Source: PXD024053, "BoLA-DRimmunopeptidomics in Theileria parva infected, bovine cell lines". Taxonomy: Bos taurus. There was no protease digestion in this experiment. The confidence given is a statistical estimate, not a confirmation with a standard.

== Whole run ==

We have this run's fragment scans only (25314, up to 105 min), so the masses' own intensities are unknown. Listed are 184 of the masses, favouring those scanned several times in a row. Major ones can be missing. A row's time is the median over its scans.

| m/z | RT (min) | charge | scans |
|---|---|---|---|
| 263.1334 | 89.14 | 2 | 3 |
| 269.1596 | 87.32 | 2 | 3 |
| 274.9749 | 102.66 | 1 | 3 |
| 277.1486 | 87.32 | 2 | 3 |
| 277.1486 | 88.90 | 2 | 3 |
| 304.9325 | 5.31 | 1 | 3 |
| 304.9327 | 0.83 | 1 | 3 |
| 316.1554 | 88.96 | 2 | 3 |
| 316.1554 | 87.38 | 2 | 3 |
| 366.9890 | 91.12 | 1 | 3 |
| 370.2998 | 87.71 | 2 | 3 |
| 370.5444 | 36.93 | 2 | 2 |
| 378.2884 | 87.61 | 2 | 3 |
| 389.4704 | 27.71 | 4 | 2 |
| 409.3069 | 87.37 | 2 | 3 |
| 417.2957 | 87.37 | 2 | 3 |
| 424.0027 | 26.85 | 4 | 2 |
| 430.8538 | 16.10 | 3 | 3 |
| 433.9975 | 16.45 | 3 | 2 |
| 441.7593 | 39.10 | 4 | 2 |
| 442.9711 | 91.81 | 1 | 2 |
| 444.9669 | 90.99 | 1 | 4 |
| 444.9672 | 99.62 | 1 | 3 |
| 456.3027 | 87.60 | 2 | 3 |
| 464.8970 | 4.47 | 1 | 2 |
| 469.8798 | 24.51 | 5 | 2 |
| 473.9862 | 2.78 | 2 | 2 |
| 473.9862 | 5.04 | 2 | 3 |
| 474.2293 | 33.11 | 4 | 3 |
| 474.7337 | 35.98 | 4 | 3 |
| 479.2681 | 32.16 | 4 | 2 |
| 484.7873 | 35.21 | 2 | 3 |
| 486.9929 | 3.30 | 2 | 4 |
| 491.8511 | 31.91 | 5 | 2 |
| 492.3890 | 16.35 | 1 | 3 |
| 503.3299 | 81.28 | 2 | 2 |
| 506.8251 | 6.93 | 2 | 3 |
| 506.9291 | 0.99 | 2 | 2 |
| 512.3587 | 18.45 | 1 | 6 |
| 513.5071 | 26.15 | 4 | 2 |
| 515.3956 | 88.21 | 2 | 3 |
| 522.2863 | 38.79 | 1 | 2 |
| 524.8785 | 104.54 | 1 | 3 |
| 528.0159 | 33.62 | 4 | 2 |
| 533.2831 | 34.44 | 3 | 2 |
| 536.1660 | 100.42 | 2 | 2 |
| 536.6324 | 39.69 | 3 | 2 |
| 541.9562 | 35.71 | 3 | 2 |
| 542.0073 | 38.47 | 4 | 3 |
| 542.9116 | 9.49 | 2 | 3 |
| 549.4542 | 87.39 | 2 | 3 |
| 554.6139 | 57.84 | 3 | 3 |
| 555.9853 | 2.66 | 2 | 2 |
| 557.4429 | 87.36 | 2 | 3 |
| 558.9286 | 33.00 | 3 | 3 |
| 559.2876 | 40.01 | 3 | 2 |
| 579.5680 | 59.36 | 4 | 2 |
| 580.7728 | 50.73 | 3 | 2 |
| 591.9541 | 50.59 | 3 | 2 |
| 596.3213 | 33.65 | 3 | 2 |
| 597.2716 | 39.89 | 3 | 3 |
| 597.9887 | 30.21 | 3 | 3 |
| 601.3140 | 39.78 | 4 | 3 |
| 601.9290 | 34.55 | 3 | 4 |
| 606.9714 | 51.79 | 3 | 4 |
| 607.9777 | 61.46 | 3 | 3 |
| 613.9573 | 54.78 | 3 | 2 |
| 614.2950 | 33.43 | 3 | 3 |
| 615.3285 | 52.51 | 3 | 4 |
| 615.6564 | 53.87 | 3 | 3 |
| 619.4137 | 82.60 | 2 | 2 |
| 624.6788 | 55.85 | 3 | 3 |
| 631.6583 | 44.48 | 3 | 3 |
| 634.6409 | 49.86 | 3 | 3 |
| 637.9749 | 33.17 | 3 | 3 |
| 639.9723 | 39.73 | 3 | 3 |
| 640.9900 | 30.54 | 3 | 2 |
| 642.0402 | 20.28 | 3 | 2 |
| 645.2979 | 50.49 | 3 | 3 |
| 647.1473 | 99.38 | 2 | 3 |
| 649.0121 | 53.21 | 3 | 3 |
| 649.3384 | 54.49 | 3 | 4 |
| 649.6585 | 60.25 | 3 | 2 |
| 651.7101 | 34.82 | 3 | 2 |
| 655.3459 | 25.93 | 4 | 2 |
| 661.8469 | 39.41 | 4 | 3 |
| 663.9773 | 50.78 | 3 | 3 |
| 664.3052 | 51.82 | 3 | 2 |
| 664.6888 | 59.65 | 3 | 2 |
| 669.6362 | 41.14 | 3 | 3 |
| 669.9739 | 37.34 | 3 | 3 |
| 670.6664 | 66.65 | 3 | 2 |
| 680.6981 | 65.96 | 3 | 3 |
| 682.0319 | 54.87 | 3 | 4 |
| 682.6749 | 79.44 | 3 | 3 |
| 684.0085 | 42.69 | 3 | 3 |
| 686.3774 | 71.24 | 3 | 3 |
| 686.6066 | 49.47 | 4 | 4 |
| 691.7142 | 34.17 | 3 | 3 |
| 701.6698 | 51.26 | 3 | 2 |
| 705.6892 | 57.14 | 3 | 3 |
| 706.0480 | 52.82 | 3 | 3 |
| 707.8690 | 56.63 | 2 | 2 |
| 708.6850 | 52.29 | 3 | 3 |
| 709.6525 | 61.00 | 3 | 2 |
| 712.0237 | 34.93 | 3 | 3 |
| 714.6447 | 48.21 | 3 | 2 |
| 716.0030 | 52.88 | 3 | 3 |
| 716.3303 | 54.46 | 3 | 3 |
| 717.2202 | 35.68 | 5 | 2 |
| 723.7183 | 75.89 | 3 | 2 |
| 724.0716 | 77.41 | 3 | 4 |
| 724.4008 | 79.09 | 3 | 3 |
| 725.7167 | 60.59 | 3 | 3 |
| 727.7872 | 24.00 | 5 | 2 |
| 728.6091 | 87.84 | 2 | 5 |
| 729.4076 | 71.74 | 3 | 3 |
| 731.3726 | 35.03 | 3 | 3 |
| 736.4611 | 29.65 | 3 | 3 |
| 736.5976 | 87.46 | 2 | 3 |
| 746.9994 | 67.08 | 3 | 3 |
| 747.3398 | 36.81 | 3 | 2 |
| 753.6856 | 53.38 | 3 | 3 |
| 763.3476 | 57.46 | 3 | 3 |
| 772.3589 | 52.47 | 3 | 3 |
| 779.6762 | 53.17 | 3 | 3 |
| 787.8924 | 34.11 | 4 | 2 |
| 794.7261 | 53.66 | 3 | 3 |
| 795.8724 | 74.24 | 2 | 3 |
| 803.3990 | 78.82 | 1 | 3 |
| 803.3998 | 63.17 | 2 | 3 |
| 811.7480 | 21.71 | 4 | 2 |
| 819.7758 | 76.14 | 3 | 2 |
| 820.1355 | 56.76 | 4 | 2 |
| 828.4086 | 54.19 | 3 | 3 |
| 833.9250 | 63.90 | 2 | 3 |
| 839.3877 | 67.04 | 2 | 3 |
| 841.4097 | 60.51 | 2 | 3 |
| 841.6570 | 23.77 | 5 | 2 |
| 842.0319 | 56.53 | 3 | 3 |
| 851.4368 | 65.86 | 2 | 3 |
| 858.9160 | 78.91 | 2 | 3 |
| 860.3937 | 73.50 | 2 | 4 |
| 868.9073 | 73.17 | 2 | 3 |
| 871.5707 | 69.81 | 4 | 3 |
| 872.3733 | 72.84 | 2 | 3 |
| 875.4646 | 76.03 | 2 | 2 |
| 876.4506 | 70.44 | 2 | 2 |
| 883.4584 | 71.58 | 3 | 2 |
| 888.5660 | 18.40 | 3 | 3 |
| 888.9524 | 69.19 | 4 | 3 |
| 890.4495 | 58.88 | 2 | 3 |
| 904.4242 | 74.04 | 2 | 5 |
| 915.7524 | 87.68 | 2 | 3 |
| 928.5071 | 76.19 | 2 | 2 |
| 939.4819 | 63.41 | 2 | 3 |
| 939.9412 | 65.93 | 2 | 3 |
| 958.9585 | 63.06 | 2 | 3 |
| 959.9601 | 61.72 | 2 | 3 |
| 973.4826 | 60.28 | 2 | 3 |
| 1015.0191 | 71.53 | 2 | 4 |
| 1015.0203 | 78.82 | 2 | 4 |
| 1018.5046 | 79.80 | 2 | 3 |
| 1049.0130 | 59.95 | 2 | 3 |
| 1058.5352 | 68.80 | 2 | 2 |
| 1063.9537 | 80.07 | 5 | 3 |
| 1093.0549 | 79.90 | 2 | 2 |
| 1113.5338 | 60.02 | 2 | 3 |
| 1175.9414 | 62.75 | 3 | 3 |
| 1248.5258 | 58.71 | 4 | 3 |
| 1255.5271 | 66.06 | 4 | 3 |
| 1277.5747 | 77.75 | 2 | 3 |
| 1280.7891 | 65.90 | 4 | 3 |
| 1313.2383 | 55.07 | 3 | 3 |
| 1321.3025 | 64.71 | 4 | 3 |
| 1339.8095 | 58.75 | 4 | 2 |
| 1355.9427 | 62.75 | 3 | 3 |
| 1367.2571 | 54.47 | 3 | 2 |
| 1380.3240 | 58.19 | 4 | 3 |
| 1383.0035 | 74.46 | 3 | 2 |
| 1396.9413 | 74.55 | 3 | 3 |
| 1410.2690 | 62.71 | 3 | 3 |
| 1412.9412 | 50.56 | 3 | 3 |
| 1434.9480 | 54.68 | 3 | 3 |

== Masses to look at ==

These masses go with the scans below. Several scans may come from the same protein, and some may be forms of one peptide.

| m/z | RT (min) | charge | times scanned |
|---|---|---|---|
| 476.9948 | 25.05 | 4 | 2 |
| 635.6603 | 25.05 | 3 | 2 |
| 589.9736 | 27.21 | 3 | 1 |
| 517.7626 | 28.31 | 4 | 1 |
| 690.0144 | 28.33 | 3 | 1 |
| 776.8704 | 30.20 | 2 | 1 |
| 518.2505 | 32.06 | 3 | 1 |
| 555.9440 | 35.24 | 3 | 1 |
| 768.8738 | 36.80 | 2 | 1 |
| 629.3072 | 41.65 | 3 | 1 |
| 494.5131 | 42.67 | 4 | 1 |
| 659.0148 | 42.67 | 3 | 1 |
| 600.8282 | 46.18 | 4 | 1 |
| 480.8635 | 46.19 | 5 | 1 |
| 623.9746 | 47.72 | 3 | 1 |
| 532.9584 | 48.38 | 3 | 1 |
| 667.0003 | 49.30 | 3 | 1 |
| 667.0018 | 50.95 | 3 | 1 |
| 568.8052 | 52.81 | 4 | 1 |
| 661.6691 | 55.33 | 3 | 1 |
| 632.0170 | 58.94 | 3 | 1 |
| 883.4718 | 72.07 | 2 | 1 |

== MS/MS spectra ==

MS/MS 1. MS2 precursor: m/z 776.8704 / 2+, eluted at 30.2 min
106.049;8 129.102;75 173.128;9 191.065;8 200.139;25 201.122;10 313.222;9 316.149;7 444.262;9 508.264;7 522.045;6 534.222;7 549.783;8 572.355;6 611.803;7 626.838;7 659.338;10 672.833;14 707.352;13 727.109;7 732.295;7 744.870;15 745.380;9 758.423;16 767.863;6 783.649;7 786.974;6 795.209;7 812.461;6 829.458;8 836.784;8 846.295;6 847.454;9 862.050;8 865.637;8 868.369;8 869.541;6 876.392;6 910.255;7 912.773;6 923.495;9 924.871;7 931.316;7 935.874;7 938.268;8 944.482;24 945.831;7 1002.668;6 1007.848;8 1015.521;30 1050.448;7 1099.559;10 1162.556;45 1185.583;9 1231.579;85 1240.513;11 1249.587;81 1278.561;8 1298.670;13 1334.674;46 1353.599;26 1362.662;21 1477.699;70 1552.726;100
Peaks accounted for:
173.13  int(SL-CO)
191.07  y2
200.14  b2
201.12  int(SL)
313.22  b3
316.15  int(SLD)
444.26  b4
508.26  b10++
572.36  b5
672.83  b13-H2O++
744.87  precursor-CH4SO++
758.42  b7
767.86  precursor-H2O++
829.46  b8
944.48  b9
1015.52  b10
1162.56  b11
1185.58  b12-CH4SO
1231.58  b12-H2O
1240.51  y12
1249.59  b12
1298.67  b13-CH4SO
1334.67  a13
1353.60  y13
1362.66  b13
1477.70  b14
1552.73  precursor
Sequence: AKIMKGEADAM(ox)SLDG
How sure: almost certain, 99%
Close rivals: none in contention
Source protein: Serotransferrin (TF, Q29443)

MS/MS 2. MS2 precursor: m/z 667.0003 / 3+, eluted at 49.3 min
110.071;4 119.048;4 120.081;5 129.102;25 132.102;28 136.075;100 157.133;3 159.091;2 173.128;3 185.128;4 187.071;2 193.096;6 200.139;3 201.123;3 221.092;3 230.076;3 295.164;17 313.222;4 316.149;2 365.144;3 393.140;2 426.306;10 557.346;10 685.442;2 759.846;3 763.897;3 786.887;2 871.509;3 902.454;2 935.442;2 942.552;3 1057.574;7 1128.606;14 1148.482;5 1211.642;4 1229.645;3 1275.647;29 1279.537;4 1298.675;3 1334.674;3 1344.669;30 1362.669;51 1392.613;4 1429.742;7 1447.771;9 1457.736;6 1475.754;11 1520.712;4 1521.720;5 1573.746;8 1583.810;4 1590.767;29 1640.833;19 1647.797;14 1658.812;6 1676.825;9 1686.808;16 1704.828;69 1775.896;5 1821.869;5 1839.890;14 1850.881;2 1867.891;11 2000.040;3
Peaks accounted for:
132.10  y1
136.08  immonium Y
157.13  a2
173.13  int(SL-CO)
185.13  b2
187.07  int(GE)
193.10  int(GY-CO)
200.14  int(AK)
201.12  int(SL)
221.09  int(GY)
230.08  int(DGG)
295.16  y2
313.22  b3
316.15  int(SLD)
393.14  int(DGGY)
426.31  b4
557.35  b5
685.44  b6
786.89  b15-H2O++
871.51  b8
942.55  b9
1057.57  b10
1128.61  b11
1211.64  b12-CH4SO
1275.65  b12
1298.68  b13-CH4SO
1334.67  a13
1344.67  b13-H2O
1362.67  b13
1457.74  b14-H2O
1475.75  b14
1573.75  b15-NH3
1583.81  b16-CH4SO
1590.77  b15
1640.83  b17-CH4SO
1647.80  b16
1676.83  a17
1686.81  b17-H2O
1704.83  b17
1839.89  a18
1850.88  b18-NH3
1867.89  b18
Sequence: IAKIMKGEADAM(ox)SLDGGYL
How sure: almost certain, 99%
Close rivals: none in contention
Source protein: Serotransferrin (TF, Q29443)

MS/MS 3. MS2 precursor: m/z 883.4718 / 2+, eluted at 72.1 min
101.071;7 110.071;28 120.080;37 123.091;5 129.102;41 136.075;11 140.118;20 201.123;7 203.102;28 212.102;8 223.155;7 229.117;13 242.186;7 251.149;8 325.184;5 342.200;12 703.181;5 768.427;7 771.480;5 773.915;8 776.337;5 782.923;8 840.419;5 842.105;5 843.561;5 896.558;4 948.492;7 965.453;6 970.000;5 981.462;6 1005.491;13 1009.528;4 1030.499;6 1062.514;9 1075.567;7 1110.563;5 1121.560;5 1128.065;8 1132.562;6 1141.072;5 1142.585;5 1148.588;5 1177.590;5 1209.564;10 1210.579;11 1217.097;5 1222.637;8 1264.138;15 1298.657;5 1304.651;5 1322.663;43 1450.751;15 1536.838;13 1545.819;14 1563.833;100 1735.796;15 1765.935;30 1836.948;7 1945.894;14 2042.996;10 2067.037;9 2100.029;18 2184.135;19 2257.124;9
Peaks accounted for:
120.08  immonium F
201.12  a2
203.10  y2
229.12  b2
242.19  int(LK)
342.20  b3
773.92  b14-NH3++
1005.49  b9
1062.51  b10
1132.56  y11-NH3
1209.56  b11
1304.65  b12-H2O
1322.66  b12
1450.75  b13
1545.82  b14-H2O
1563.83  b14
1765.94  precursor
Sequence: DLLFKDSADGFLKIPS
How sure: almost certain, 99%
Close rivals: none in contention
Source protein: Serotransferrin (TF, Q29443)

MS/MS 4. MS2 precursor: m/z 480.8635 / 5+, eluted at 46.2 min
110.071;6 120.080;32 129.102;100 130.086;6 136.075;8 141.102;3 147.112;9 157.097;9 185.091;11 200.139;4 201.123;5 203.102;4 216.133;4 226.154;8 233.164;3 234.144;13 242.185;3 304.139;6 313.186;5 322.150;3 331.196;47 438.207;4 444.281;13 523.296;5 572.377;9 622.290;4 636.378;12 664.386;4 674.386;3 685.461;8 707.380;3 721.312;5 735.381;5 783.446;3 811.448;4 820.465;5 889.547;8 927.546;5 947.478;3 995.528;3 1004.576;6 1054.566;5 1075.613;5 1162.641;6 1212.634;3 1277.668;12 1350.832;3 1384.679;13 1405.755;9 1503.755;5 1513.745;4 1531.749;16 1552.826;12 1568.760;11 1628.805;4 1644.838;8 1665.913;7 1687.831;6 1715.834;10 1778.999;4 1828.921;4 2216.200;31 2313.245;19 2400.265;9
Peaks accounted for:
110.07  immonium H
120.08  immonium F
129.10  y1-H2O
130.09  y1-NH3
147.11  y1
157.10  a2
185.09  b2
216.13  y2-H2O
234.14  y2
242.19  int(LK)
304.14  b3-H2O
313.19  y3-H2O
322.15  b3
331.20  y3
438.21  int(HGKD)
444.28  y4
572.38  y5
622.29  b6
685.46  y6
707.38  a7
735.38  b7
889.55  y8
995.53  b9
1004.58  y9
1075.61  y10
1162.64  y11
1277.67  y12
1405.76  y13
1552.83  y14
1568.76  b15
1665.91  y15
1687.83  a16
1715.83  b16
1779.00  y16
1828.92  b17
2216.20  y20
2313.25  y21
Sequence: SPHGKDLLFKDSADGFLKIPSK
How sure: almost certain, 99%
Close rivals: none in contention
Source protein: Serotransferrin (TF, Q29443)

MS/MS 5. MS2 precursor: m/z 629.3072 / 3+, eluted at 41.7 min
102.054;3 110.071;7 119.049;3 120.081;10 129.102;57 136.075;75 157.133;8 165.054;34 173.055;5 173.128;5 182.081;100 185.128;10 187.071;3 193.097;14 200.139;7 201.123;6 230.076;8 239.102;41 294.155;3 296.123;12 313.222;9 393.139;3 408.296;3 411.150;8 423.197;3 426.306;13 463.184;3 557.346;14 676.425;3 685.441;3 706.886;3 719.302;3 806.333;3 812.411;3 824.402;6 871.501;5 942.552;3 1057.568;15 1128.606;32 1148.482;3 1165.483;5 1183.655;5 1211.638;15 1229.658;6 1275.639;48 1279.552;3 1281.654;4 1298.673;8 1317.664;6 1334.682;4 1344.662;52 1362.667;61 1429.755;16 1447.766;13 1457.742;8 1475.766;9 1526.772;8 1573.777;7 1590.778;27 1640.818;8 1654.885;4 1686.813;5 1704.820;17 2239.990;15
Compared with scan 2, this peptide measures about 113.08 Da lighter. Recurring here: that scan's b8, b10, b11, b12, b13, b14, b15 and b17. Shifted by that mass: that scan's y2 to 182.08 (y1 here).
Peaks accounted for:
102.05  immonium E
136.08  immonium Y
157.13  a2
173.06  int(DG)
173.13  int(SL-CO)
182.08  y1
185.13  b2
187.07  int(GE)
200.14  int(AK)
201.12  int(SL)
230.08  int(DGG)
239.10  y2
296.12  y3
313.22  b3
393.14  y4-H2O
408.30  b4-H2O
411.15  y4
426.31  b4
463.18  int(M(ox)SLD)
557.35  b5
685.44  b6
824.40  b16++
871.50  b8
1057.57  b10
1128.61  b11
1211.64  b12-CH4SO
1275.64  b12
1298.67  b13-CH4SO
1334.68  a13
1344.66  b13-H2O
1362.67  b13
1447.77  a14
1457.74  b14-H2O
1475.77  b14
1590.78  b15
1640.82  b17-CH4SO
1686.81  b17-H2O
1704.82  b17
Sequence: IAKIMKGEADAM(ox)SLDGGY
How sure: almost certain, 99%
Close rivals: none in contention
Source protein: Serotransferrin (TF, Q29443)

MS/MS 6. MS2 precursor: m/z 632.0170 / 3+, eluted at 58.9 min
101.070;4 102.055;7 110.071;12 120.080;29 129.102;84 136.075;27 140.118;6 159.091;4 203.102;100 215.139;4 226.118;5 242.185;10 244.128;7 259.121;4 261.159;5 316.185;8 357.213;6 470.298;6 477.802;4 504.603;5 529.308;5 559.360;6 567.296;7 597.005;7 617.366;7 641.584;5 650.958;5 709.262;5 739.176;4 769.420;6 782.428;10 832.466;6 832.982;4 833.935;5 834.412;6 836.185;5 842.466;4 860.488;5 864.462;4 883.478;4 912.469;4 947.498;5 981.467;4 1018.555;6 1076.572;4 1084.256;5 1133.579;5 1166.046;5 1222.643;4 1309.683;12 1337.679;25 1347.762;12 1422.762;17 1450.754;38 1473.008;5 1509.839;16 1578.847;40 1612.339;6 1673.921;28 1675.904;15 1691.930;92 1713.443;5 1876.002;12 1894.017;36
Against scan 3, this peptide measures about 128.10 Da heavier. Recurring here: scan 3's y2. Shifted by that mass: that scan's b2 to 357.21 (b3 here), b3 to 470.30 (b4 here), b9 to 1133.58 (b10 here), b11 to 1337.68 (b12 here), b12 to 1450.75 (b13 here).
Peaks accounted for:
120.08  immonium F
203.10  y2
226.12  b2-H2O
242.19  int(LK)
244.13  b2
261.16  int(LF)
316.19  y3
357.21  b3
470.30  b4
567.30  b10++
617.37  b5
769.42  y14++
842.47  b7-H2O
860.49  b7
883.48  y16++
1018.56  b9
1133.58  b10
1309.68  a12
1337.68  b12
1422.76  a13
1450.75  b13
1578.85  b14
1673.92  b15-H2O
1691.93  b15
1894.02  precursor
Sequence: KDLLFKDSADGFLKIPS
How sure: almost certain, 99%
Close rivals: none in contention
Source protein: Serotransferrin (TF, Q29443)

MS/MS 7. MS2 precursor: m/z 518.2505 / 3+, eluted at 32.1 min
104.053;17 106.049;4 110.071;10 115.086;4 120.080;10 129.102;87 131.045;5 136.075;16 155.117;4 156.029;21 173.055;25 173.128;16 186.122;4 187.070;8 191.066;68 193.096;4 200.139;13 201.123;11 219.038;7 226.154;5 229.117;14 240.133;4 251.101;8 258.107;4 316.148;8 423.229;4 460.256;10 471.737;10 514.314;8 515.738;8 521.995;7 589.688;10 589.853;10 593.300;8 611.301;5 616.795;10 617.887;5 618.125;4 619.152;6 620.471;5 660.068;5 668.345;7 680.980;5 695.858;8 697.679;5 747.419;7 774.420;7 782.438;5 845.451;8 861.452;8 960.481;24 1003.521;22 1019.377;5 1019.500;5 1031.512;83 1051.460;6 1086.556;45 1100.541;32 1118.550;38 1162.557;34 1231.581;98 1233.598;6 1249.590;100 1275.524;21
Same neutral mass as scan 1, at another charge, but 2 min later. A modification may sit on another residue here, which would move the fragments between the two sites. Shared peaks include that scan's b2, b11, b12 and y2.
Peaks accounted for:
104.05  immonium M
173.06  y2-H2O
173.13  int(SL-CO)
186.12  int(KG)
187.07  int(GE)
191.07  y2
200.14  b2
201.12  int(SL)
229.12  int(LD)
258.11  int(GEA)
316.15  int(SLD)
423.23  b8++
460.26  b4
471.74  b9-H2O++
774.42  b7
845.45  b8
960.48  b9
1003.52  a10
1031.51  b10
1162.56  b11
1231.58  b12-H2O
1249.59  b12
Sequence: AKIM(ox)KGEADAMSLDG
How sure: almost certain, 99%
Close rivals: none in contention
Source protein: Serotransferrin (TF, Q29443)

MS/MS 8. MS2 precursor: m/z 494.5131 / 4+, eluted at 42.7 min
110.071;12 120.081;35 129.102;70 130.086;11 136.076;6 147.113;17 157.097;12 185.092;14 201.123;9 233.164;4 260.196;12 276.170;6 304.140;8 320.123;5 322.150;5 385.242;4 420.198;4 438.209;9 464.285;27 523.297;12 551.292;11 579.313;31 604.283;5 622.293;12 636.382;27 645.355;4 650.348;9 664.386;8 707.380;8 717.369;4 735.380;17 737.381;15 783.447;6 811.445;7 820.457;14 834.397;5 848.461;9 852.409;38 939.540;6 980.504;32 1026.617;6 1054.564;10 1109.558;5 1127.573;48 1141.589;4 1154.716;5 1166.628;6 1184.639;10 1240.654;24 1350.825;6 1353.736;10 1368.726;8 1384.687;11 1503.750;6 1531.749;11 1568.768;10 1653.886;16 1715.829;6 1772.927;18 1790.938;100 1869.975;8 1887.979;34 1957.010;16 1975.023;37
Compared with scan 4, this peptide measures about 425.26 Da lighter. Shared peaks include that scan's b2, b3, b6, b7, b15, b16 and y1. Shifted by that mass: scan 4's y6 to 260.20 (y2 here), y8 to 464.29 (y4 here), y9 to 579.31 (y5 here), y10 to 650.35 (y6 here), y11 to 737.38 (y7 here).
Peaks accounted for:
110.07  immonium H
120.08  immonium F
129.10  y1-H2O
130.09  y1-NH3
147.11  y1
157.10  a2
185.09  b2
260.20  y2
276.17  int(FK)
304.14  b3-H2O
320.12  int(DGF)
322.15  b3
438.21  int(HGKD)
464.29  y4
579.31  y5
604.28  b6-H2O
622.29  b6
650.35  y6
707.38  a7
717.37  b7-H2O
735.38  b7
737.38  y7
834.40  y8-H2O
848.46  b8
852.41  y8
980.50  y9
1109.56  y10-H2O
1127.57  y10
1240.65  y11
1353.74  y12
1568.77  b15
1653.89  y15
1715.83  b16
1772.93  y16-H2O
1790.94  y16
1869.98  y17-H2O
1887.98  y17
1975.02  precursor
Sequence: SPHGKDLLFKDSADGFLK
How sure: almost certain, 99%
Close rivals: none in contention
Source protein: Serotransferrin (TF, Q29443)

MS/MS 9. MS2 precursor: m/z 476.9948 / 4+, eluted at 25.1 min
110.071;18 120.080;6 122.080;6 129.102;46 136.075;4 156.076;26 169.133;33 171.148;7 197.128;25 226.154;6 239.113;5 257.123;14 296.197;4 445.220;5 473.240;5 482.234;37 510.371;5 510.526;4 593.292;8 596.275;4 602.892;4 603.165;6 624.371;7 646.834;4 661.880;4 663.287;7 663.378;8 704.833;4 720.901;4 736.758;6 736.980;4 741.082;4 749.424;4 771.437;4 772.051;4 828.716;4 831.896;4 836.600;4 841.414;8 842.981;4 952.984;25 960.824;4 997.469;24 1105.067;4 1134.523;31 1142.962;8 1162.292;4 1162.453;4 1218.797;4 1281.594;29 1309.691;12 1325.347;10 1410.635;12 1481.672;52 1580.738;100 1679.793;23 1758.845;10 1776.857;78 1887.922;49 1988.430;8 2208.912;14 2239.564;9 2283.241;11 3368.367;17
Peaks accounted for:
110.07  immonium H
120.08  immonium F
156.08  y1
169.13  int(PV-CO)
197.13  int(PV)
226.15  b2
239.11  y2-H2O
257.12  y2
296.20  int(PVV)
482.23  y4
596.28  y5
624.37  b6
646.83  b12-NH3++
771.44  b7
831.90  y15-NH3++
952.98  precursor++
997.47  y9
1134.52  y10
1281.59  y11
1309.69  b12
1410.64  y12
1481.67  y13
1580.74  y14
1679.79  y15
1758.85  y16-H2O
1776.86  y16
Sequence: KPVVAEFHGTKDNPQTH
How sure: almost certain, 99%
Close rivals: none in contention
Source protein: Serotransferrin (TF, Q29443)

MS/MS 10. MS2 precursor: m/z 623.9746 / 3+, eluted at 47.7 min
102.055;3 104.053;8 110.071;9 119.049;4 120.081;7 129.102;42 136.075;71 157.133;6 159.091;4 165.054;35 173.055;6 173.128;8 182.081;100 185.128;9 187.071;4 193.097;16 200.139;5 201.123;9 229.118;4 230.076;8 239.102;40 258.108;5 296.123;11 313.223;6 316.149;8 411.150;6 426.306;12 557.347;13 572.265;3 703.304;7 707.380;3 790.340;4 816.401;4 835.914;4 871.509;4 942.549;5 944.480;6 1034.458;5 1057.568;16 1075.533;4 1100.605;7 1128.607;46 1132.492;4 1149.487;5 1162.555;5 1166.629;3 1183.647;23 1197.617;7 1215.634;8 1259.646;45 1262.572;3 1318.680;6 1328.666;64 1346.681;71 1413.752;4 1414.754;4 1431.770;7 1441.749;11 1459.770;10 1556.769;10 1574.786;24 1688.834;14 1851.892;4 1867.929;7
Compared with scan 5, the neutral mass is about 16.00 Da lighter. Recurring here: scan 5's b5, b8, b10, b11, y1, y2, y3 and y4. Moved by the same mass, divided by the ion's charge: scan 5's b12 to 1259.65, b13 to 1346.68, b14 to 1459.77, b15 to 1574.79, b16++ to 816.40.
Peaks accounted for:
102.06  immonium E
104.05  immonium M
136.08  immonium Y
157.13  a2
173.06  int(DG)
173.13  int(SL-CO)
182.08  y1
185.13  b2
187.07  int(GE)
200.14  int(AK)
201.12  int(SL)
229.12  int(LD)
230.08  int(DGG)
239.10  y2
258.11  int(GEA)
296.12  y3
313.22  b3
316.15  int(SLD)
411.15  y4
426.31  b4
557.35  b5
816.40  b16++
835.91  b17-H2O++
871.51  b8
942.55  b9
1057.57  b10
1100.61  a11
1128.61  b11
1259.65  b12
1318.68  a13
1328.67  b13-H2O
1346.68  b13
1431.77  a14
1441.75  b14-H2O
1459.77  b14
1556.77  b15-H2O
1574.79  b15
1688.83  b17
Sequence: IAKIMKGEADAMSLDGGY
How sure: almost certain, 99%
Close rivals: none in contention
Source protein: Serotransferrin (TF, Q29443)

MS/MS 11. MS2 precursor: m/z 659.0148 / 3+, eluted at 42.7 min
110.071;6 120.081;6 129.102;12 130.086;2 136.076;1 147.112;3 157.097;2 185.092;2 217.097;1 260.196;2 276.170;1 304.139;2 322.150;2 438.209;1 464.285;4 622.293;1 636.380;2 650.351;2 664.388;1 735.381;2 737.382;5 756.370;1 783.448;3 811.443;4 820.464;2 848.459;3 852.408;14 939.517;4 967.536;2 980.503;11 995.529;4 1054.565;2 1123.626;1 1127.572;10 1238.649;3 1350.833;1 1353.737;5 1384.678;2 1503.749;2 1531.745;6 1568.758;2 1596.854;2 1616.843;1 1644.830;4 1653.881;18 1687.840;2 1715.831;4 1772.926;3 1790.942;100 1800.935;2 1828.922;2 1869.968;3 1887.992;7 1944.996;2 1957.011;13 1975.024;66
The same neutral mass as scan 8, in a different charge state and at about the same time. Recurring here: that scan's y7, y8, y9, y10, y12, y15, y16 and y17.
Peaks accounted for:
110.07  immonium H
120.08  immonium F
129.10  y1-H2O
130.09  y1-NH3
147.11  y1
157.10  a2
185.09  b2
260.20  y2
276.17  int(FK)
304.14  b3-H2O
322.15  b3
438.21  int(HGKD)
464.29  y4
622.29  b6
650.35  y6
735.38  b7
737.38  y7
756.37  b14++
820.46  a8
848.46  b8
852.41  y8
967.54  a9
980.50  y9
995.53  b9
1123.63  b10
1127.57  y10
1238.65  b11
1353.74  y12
1568.76  b15
1596.85  y14
1653.88  y15
1687.84  a16
1715.83  b16
1772.93  y16-H2O
1790.94  y16
1800.94  a17
1828.92  b17
1869.97  y17-H2O
1887.99  y17
1975.02  precursor
Sequence: SPHGKDLLFKDSADGFLK
How sure: almost certain, 99%
Close rivals: none in contention
Source protein: Serotransferrin (TF, Q29443)

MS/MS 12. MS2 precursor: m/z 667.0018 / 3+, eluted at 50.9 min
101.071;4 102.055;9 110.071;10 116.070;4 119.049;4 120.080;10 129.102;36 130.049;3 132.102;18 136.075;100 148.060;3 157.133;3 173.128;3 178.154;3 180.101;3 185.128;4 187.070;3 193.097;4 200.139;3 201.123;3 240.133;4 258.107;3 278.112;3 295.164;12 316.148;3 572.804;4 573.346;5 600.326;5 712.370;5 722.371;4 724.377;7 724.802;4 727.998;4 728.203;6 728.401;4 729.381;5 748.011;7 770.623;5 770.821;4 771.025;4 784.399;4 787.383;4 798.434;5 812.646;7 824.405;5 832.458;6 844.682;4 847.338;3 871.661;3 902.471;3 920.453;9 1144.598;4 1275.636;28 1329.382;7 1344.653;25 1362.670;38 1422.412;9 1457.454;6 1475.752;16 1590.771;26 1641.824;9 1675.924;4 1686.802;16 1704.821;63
Same precursor as scan 2, but 2 min later. A modification may sit on another residue here, which would move the fragments between the two sites. Recurring here: that scan's b2, b12, b13, b14, b15, b17, y1 and y2.
Peaks accounted for:
102.06  immonium E
132.10  y1
136.08  immonium Y
157.13  a2
173.13  int(SL-CO)
185.13  b2
187.07  int(GE)
200.14  int(AK)
201.12  int(SL)
258.11  int(GEA)
278.11  int(GGY)
295.16  y2
316.15  int(SLD)
572.80  b11++
573.35  b5
729.38  b14-H2O++
787.38  b15-NH3++
824.41  b16++
1144.60  b11
1275.64  b12
1344.65  b13-H2O
1362.67  b13
1475.75  b14
1590.77  b15
1704.82  b17
Sequence: IAKIM(ox)KGEADAMSLDGGYL
How sure: almost certain, 99%
Close rivals: none in contention
Source protein: Serotransferrin (TF, Q29443)

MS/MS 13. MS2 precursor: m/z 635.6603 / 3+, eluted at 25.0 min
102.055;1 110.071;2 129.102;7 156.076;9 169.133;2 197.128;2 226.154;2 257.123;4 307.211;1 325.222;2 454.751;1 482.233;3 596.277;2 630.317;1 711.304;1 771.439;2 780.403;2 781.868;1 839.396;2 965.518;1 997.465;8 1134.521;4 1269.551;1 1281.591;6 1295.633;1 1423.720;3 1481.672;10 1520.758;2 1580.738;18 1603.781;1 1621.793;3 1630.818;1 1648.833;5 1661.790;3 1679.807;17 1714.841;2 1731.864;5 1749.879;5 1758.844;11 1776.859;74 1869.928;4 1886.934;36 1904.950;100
The same neutral mass as scan 9, at another charge and at about the same time. Recurring here: that scan's y5, y9, y10, y11, y13, y14, y15 and y16.
Peaks accounted for:
102.06  immonium E
110.07  immonium H
156.08  y1
169.13  int(PV-CO)
197.13  int(PV)
226.15  b2
257.12  y2
307.21  b3-H2O
325.22  b3
454.75  b8++
482.23  y4
596.28  y5
711.30  y6
771.44  b7
781.87  y14-H2O++
839.40  y7
965.52  b9
997.47  y9
1134.52  y10
1281.59  y11
1423.72  b13
1481.67  y13
1580.74  y14
1630.82  b15-H2O
1648.83  b15
1661.79  y15-H2O
1679.81  y15
1731.86  b16-H2O
1749.88  b16
1758.84  y16-H2O
1776.86  y16
1904.95  precursor
Sequence: KPVVAEFHGTKDNPQTH
How sure: almost certain, 99%
Close rivals: none in contention
Source protein: Serotransferrin (TF, Q29443)

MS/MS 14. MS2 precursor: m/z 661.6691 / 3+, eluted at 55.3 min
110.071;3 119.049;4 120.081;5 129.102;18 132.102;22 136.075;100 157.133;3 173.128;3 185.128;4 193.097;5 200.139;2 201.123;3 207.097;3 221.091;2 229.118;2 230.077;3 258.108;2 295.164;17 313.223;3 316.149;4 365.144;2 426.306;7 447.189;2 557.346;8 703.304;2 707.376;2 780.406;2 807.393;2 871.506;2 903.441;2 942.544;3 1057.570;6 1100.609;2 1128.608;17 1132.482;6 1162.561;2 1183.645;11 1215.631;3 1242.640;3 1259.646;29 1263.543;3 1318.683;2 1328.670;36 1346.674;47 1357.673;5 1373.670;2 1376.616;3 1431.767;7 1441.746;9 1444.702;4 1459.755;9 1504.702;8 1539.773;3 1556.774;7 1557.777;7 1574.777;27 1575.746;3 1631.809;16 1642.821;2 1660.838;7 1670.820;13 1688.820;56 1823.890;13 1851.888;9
Against scan 2, this peptide measures about 15.99 Da lighter. The peaks in common include that scan's b4, b5, b8, b9, b10, b11, y1 and y2. Shifted by that mass: scan 2's b12 to 1259.65, b13 to 1346.67, b14 to 1459.76, b15 to 1574.78, b16 to 1631.81.
Peaks accounted for:
132.10  y1
136.08  immonium Y
157.13  a2
173.13  int(SL-CO)
185.13  b2
193.10  int(GY-CO)
200.14  int(AK)
201.12  int(SL)
221.09  int(GY)
229.12  int(LD)
230.08  int(DGG)
258.11  int(GEA)
295.16  y2
313.22  b3
316.15  int(SLD)
426.31  b4
447.19  int(MSLD)
557.35  b5
807.39  b16-H2O++
871.51  b8
942.54  b9
1057.57  b10
1100.61  a11
1128.61  b11
1259.65  b12
1318.68  a13
1328.67  b13-H2O
1346.67  b13
1431.77  a14
1441.75  b14-H2O
1459.76  b14
1556.77  b15-H2O
1557.78  b15-NH3
1574.78  b15
1631.81  b16
1660.84  a17
1670.82  b17-H2O
1688.82  b17
1823.89  a18
1851.89  b18
Sequence: IAKIMKGEADAMSLDGGYL
How sure: almost certain, 99%
Close rivals: none in contention
Source protein: Serotransferrin (TF, Q29443)

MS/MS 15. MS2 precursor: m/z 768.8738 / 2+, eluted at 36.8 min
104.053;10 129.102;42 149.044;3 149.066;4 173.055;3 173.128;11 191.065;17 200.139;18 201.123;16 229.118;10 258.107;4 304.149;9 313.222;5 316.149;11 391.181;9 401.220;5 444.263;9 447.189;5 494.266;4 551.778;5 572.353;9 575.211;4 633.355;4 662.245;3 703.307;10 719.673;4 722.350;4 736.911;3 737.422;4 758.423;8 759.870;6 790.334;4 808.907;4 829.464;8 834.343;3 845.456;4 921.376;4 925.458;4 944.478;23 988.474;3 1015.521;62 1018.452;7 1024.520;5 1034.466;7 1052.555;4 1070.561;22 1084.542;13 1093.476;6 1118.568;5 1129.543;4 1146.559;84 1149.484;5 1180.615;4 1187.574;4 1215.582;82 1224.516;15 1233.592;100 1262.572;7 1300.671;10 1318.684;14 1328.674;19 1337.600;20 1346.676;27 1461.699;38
Against scan 1, the neutral mass is about 15.99 Da lighter. Recurring here: that scan's b3, b4, b5, b7, b8, b9, b10 and y2. Shifted by that mass: that scan's b11 to 1146.56, b12 to 1233.59, b13 to 1346.68, b14 to 1461.70, y12 to 1224.52.
Peaks accounted for:
104.05  immonium M
173.06  y2-H2O
173.13  int(SL-CO)
191.07  y2
200.14  b2
201.12  int(SL)
229.12  int(LD)
258.11  int(GEA)
304.15  y3
313.22  b3
316.15  int(SLD)
391.18  y4
444.26  b4
447.19  int(MSLD)
572.35  b5
722.35  b14-H2O++
758.42  b7
759.87  precursor-H2O++
829.46  b8
944.48  b9
1015.52  b10
1093.48  y11
1118.57  a11
1129.54  b11-NH3
1146.56  b11
1215.58  b12-H2O
1224.52  y12
1233.59  b12
1318.68  a13
1328.67  b13-H2O
1337.60  y13
1346.68  b13
1461.70  b14
Sequence: AKIMKGEADAMSLDG
How sure: almost certain, 99%
Close rivals: none in contention
Source protein: Serotransferrin (TF, Q29443)

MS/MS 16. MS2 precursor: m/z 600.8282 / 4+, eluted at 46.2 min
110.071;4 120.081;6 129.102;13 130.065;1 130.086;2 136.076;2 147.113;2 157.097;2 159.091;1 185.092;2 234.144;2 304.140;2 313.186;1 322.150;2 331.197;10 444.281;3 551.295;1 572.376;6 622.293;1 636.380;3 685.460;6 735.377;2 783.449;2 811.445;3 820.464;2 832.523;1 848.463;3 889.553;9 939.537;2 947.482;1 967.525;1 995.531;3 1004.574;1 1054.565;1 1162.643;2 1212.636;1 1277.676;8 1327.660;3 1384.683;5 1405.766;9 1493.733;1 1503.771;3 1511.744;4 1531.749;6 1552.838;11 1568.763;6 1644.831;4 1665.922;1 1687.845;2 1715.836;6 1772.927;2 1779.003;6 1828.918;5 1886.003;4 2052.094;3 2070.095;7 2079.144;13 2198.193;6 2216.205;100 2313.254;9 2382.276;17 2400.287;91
Same neutral mass as scan 4, at another charge and at about the same time. The peaks in common include that scan's y11, y12, y13, y14, y15, y16, y20 and y21.
Peaks accounted for:
110.07  immonium H
120.08  immonium F
129.10  y1-H2O
130.09  y1-NH3
147.11  y1
157.10  a2
185.09  b2
234.14  y2
304.14  b3-H2O
313.19  y3-H2O
322.15  b3
331.20  y3
444.28  y4
572.38  y5
622.29  b6
685.46  y6
735.38  b7
820.46  a8
832.52  y7
848.46  b8
889.55  y8
995.53  b9
1004.57  y9
1162.64  y11
1277.68  y12
1405.77  y13
1493.73  b14-H2O
1511.74  b14
1552.84  y14
1568.76  b15
1665.92  y15
1687.85  a16
1715.84  b16
1779.00  y16
1828.92  b17
2052.09  b19-H2O
2070.10  b19
2079.14  y19
2198.19  y20-H2O
2216.21  y20
2313.25  y21
2400.29  precursor
Sequence: SPHGKDLLFKDSADGFLKIPSK
How sure: almost certain, 99%
Close rivals: none in contention
Source protein: Serotransferrin (TF, Q29443)

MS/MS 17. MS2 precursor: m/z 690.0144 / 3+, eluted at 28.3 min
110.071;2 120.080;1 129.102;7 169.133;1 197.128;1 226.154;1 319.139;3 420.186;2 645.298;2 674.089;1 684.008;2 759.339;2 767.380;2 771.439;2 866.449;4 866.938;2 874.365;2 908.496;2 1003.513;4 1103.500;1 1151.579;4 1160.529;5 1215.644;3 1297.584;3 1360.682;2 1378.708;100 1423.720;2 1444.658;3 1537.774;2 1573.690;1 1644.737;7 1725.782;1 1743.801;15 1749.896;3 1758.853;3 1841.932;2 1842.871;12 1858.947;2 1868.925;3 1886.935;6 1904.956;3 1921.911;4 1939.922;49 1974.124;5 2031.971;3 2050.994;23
Relative to scan 13, the neutral mass is about 163.06 Da heavier. Recurring here: that scan's b2, b7, b13 and b16. Moved by the same mass: scan 13's y1 to 319.14 (y2 here), y2 to 420.19 (y3 here), y4 to 645.30 (y5 here), y5 to 759.34 (y6 here), y6 to 874.37 (y7 here).
Peaks accounted for:
110.07  immonium H
120.08  immonium F
169.13  int(PV-CO)
197.13  int(PV)
226.15  b2
319.14  y2
420.19  y3
645.30  y5
684.01  precursor-H2O+++
759.34  y6
771.44  b7
866.45  b16-H2O++
866.94  b16-NH3++
874.37  y7
908.50  b8
1103.50  y9
1160.53  y10
1297.58  y11
1423.72  b13
1444.66  y12
1573.69  y13
1644.74  y14
1725.78  y15-H2O
1743.80  y15
1749.90  b16
1842.87  y16
1858.95  a17
1868.93  b17-H2O
1886.94  b17
1921.91  y17-H2O
1939.92  y17
Sequence: KPVVAEFHGTKDNPQTHY
How sure: almost certain, 99%
Close rivals: none in contention
Source protein: Serotransferrin (TF, Q29443)

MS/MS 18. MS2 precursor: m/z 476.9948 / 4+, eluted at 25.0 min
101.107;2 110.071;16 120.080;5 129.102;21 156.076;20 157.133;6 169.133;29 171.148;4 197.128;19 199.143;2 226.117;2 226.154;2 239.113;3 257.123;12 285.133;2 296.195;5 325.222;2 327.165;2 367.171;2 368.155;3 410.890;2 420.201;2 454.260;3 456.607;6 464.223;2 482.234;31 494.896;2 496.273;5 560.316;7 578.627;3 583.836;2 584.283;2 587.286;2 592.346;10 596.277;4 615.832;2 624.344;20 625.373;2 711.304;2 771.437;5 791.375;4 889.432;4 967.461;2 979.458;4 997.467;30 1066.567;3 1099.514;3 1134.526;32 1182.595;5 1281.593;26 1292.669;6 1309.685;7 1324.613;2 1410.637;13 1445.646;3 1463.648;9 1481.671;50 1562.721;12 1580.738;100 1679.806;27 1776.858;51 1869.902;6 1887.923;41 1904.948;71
The same precursor as scan 9 and at about the same time. The peaks in common include scan 9's y9, y10, y11, y12, y13, y14, y15 and y16.
Peaks accounted for:
101.11  a1
110.07  immonium H
120.08  immonium F
156.08  y1
169.13  int(PV-CO)
171.15  int(VV-CO)
197.13  int(PV)
199.14  int(VV)
226.12  int(PQ)
226.15  b2
239.11  y2-H2O
257.12  y2
285.13  int(FH)
296.20  int(PVV)
325.22  b3
327.17  int(PQT)
367.17  y3-H2O
368.16  y3-NH3
420.20  y7++
464.22  y4-H2O
482.23  y4
496.27  int(PVVAE)
596.28  y5
711.30  y6
771.44  b7
979.46  y9-H2O
997.47  y9
1066.57  b10
1134.53  y10
1281.59  y11
1292.67  b12-NH3
1309.69  b12
1410.64  y12
1481.67  y13
1562.72  y14-H2O
1580.74  y14
1679.81  y15
1776.86  y16
1904.95  precursor
Sequence: KPVVAEFHGTKDNPQTH
How sure: almost certain, 99%
Close rivals: none in contention
Source protein: Serotransferrin (TF, Q29443)

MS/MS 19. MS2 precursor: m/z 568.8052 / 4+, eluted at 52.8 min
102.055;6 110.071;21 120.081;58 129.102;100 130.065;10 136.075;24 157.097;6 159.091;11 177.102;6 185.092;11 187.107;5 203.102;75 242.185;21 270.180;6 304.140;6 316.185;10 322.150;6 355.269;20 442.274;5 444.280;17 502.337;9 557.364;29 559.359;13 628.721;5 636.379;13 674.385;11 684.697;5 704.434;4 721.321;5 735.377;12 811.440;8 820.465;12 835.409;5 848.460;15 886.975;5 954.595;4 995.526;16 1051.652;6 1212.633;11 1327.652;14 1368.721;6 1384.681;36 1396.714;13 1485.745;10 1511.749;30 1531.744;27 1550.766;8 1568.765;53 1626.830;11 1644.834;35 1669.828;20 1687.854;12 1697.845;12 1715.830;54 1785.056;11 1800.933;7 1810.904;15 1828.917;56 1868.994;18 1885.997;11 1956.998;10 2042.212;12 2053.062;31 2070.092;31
Against scan 4, the neutral mass is about 128.09 Da lighter. Recurring here: that scan's b2, b3, b7, b9, b15, b16 and b17. Moved by the same mass: that scan's y3 to 203.10 (y2 here), y4 to 316.19 (y3 here), y5 to 444.28 (y4 here), y6 to 557.36 (y5 here).
Peaks accounted for:
110.07  immonium H
120.08  immonium F
157.10  a2
185.09  b2
203.10  y2
242.19  int(LK)
270.18  y5-H2O++
304.14  b3-H2O
316.19  y3
322.15  b3
355.27  int(LKI)
444.28  y4
502.34  int(LLFK)
557.36  y5
704.43  y6
735.38  b7
820.47  a8
848.46  b8
995.53  b9
1368.72  a13
1396.71  b13
1511.75  b14
1550.77  b15-H2O
1568.77  b15
1715.83  b16
1800.93  a17
1810.90  b17-H2O
1828.92  b17
1957.00  b18
2053.06  b19-NH3
2070.09  b19
Sequence: SPHGKDLLFKDSADGFLKIPS
How sure: almost certain, 99%
Close rivals: none in contention
Source protein: Serotransferrin (TF, Q29443)

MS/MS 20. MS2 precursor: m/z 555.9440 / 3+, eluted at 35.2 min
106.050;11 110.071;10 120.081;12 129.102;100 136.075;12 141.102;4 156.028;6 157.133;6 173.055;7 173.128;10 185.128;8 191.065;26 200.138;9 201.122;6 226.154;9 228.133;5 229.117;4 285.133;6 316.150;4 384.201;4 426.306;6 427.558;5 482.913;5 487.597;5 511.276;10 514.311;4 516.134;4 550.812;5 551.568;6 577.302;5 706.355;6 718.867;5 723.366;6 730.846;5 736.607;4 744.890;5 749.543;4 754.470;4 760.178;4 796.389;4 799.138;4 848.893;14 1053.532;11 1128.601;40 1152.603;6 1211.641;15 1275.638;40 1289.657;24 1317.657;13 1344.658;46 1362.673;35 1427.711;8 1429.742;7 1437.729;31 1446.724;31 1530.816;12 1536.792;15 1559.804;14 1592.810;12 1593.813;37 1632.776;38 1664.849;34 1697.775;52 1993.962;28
Peaks accounted for:
157.13  a2
173.06  y2-H2O
185.13  b2
191.07  y2
426.31  b4
1211.64  b12-CH4SO
1275.64  b12
1344.66  b13-H2O
1362.67  b13
Sequence: IAKIM(ox)KGEADAMSLDG
How sure: about even, 45%
Close rivals: IAKIMKGEADAM(ox)SLDG, about even, 40%; none of these, less likely, 15%
Source protein: Serotransferrin (TF, Q29443)
Likely also present: AGVFHVEKNGRYSIS (3+), giving y1 106.05, b3 228.13, y7 796.39, y9 1053.53, y10 1152.60, y11 1289.66, y14 1592.81

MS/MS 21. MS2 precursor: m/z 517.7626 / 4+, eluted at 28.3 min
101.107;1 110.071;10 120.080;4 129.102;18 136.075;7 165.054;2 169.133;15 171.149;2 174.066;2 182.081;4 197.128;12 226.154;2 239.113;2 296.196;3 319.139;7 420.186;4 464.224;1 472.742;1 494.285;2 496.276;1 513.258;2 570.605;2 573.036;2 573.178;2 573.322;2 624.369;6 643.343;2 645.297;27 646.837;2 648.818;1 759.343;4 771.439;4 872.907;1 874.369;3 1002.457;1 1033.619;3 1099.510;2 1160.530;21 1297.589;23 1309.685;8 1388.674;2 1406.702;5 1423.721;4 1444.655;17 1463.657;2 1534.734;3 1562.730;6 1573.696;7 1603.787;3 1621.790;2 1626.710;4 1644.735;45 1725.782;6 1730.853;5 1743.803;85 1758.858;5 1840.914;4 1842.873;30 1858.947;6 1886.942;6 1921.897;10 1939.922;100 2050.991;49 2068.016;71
Same neutral mass as scan 17, in a different charge state and at about the same time. Recurring here: scan 17's y10, y11, y12, y13, y14, y15, y16 and y17.
Peaks accounted for:
101.11  a1
110.07  immonium H
120.08  immonium F
136.08  immonium Y
169.13  int(PV-CO)
182.08  y1
197.13  int(PV)
226.15  b2
239.11  int(TH)
296.20  int(PVV)
319.14  y2
420.19  y3
464.22  int(PQTH)
496.28  int(PVVAE)
513.26  precursor-H2O++++
624.37  b6
643.34  int(PVVAEF)
645.30  y5
646.84  b12-NH3++
759.34  y6
771.44  b7
874.37  y7
1002.46  y8
1160.53  y10
1297.59  y11
1309.69  b12
1406.70  b13-NH3
1423.72  b13
1444.66  y12
1573.70  y13
1626.71  y14-H2O
1644.74  y14
1725.78  y15-H2O
1743.80  y15
1842.87  y16
1858.95  a17
1886.94  b17
1921.90  y17-H2O
1939.92  y17
2068.02  precursor
Sequence: KPVVAEFHGTKDNPQTHY
How sure: almost certain, 99%
Close rivals: none in contention
Source protein: Serotransferrin (TF, Q29443)

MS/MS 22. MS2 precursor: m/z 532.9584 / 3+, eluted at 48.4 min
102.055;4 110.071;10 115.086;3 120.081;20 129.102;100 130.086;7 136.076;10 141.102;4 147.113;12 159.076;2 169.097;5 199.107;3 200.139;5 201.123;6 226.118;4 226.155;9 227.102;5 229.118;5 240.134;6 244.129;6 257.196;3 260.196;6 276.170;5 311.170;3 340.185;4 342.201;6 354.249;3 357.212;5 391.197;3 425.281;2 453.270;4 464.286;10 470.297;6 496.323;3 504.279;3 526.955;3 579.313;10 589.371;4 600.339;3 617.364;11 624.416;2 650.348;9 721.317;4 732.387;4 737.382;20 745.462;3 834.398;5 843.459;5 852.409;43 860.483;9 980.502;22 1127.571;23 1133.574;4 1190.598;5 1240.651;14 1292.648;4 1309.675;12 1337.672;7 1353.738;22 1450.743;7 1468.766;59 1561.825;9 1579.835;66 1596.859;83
Against scan 6, the neutral mass is about 297.18 Da lighter. Shared peaks include scan 6's b2, b3, b4, b5, b7, b10, b12 and b13.
Peaks accounted for:
120.08  immonium F
129.10  y1-H2O
130.09  y1-NH3
147.11  y1
159.08  int(SA)
201.12  int(DL-CO)
226.12  b2-H2O
227.10  b2-NH3
229.12  int(DL)
244.13  b2
260.20  y2
276.17  int(FK)
340.19  b3-NH3
342.20  int(DLL)
357.21  b3
391.20  int(FKD)
453.27  b4-NH3
464.29  y4
470.30  b4
504.28  int(LFKD)
526.96  precursor-H2O+++
579.31  y5
589.37  a5
600.34  b5-NH3
617.36  b5
650.35  y6
737.38  y7
745.46  b6
834.40  y8-H2O
843.46  b7-NH3
852.41  y8
860.48  b7
980.50  y9
1127.57  y10
1133.57  b10
1190.60  b11
1240.65  y11
1309.68  a12
1337.67  b12
1353.74  y12
1450.74  b13
1468.77  y13
1596.86  precursor
Sequence: KDLLFKDSADGFLK
How sure: almost certain, 99%
Close rivals: none in contention
Source protein: Serotransferrin (TF, Q29443)

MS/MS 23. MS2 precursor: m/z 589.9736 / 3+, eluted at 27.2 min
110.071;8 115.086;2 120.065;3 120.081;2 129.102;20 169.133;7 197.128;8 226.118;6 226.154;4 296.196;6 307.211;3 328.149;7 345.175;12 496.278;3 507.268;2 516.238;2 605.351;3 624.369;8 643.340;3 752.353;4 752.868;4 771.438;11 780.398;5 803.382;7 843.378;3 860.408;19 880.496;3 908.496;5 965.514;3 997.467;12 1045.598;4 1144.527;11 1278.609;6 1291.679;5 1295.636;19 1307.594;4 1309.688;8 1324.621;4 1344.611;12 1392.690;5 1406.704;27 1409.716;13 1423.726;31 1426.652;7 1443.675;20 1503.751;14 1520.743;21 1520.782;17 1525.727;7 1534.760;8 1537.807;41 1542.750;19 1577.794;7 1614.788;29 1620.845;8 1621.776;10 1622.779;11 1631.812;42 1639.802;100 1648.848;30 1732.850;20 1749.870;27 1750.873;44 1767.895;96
Compared with scan 9, this peptide measures about 137.05 Da lighter. Recurring here: that scan's b2, b6, b7 and b12. Shifted by that mass: scan 9's y4 to 345.18 (y3 here), y9 to 860.41 (y8 here), y10 to 997.47 (y9 here), y11 to 1144.53 (y10 here), y13 to 1344.61 (y12 here).
Peaks accounted for:
110.07  immonium H
120.07  y1
120.08  immonium F
169.13  int(PV-CO)
197.13  int(PV)
226.12  int(PQ)
226.15  b2
296.20  int(PVV)
307.21  b3-H2O
328.15  y3-NH3
345.18  y3
496.28  int(PVVAE)
624.37  b6
643.34  int(PVVAEF)
771.44  b7
803.38  y7
843.38  y8-NH3
860.41  y8
880.50  a8
908.50  b8
965.51  b9
997.47  y9
1144.53  y10
1291.68  b12-H2O
1309.69  b12
1344.61  y12
1406.70  b13-NH3
1423.73  b13
1426.65  y13-NH3
1443.68  y13
1503.75  b14-NH3
1520.78  b14
1525.73  y14-NH3
1542.75  y14
1620.85  a15
1622.78  y15-NH3
1631.81  b15-NH3
1639.80  y15
1648.85  b15
1767.90  precursor
Sequence: KPVVAEFHGTKDNPQT
How sure: almost certain, 99%
Close rivals: none in contention
Source protein: Serotransferrin (TF, Q29443)

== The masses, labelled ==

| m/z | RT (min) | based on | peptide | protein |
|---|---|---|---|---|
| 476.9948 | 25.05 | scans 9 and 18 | KPVVAEFHGTKDNPQTH | TF |
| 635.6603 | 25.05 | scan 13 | KPVVAEFHGTKDNPQTH | TF |
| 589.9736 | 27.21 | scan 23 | KPVVAEFHGTKDNPQT | TF |
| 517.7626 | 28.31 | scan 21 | KPVVAEFHGTKDNPQTHY | TF |
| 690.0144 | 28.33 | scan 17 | KPVVAEFHGTKDNPQTHY | TF |
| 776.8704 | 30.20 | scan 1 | AKIMKGEADAM(ox)SLDG | TF |
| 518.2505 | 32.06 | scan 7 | AKIM(ox)KGEADAMSLDG | TF |
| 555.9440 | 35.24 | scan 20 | IAKIM(ox)KGEADAMSLDG (site uncertain) | TF |
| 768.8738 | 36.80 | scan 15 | AKIMKGEADAMSLDG | TF |
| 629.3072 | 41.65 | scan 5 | IAKIMKGEADAM(ox)SLDGGY | TF |
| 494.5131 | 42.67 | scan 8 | SPHGKDLLFKDSADGFLK | TF |
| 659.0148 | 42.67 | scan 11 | SPHGKDLLFKDSADGFLK | TF |
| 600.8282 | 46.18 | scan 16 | SPHGKDLLFKDSADGFLKIPSK | TF |
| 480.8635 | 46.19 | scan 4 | SPHGKDLLFKDSADGFLKIPSK | TF |
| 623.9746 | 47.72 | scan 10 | IAKIMKGEADAMSLDGGY | TF |
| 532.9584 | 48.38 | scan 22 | KDLLFKDSADGFLK | TF |
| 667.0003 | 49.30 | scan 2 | IAKIMKGEADAM(ox)SLDGGYL | TF |
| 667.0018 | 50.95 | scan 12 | IAKIM(ox)KGEADAMSLDGGYL | TF |
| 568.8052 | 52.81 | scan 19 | SPHGKDLLFKDSADGFLKIPS | TF |
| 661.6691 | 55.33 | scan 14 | IAKIMKGEADAMSLDGGYL | TF |
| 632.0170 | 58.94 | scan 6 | KDLLFKDSADGFLKIPS | TF |
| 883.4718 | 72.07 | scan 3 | DLLFKDSADGFLKIPS | TF |

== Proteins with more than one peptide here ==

- Scans 1, 2, 3, 4, 5, 6, 7, 8, 9, 10, 11, 12, 13, 14, 15, 16, 17, 18, 19, 20, 21, 22 and 23: 13 peptides of Serotransferrin (TF, Q29443). These scans cover residues 96-113, 310-331 and 400-418 of its 704 residues.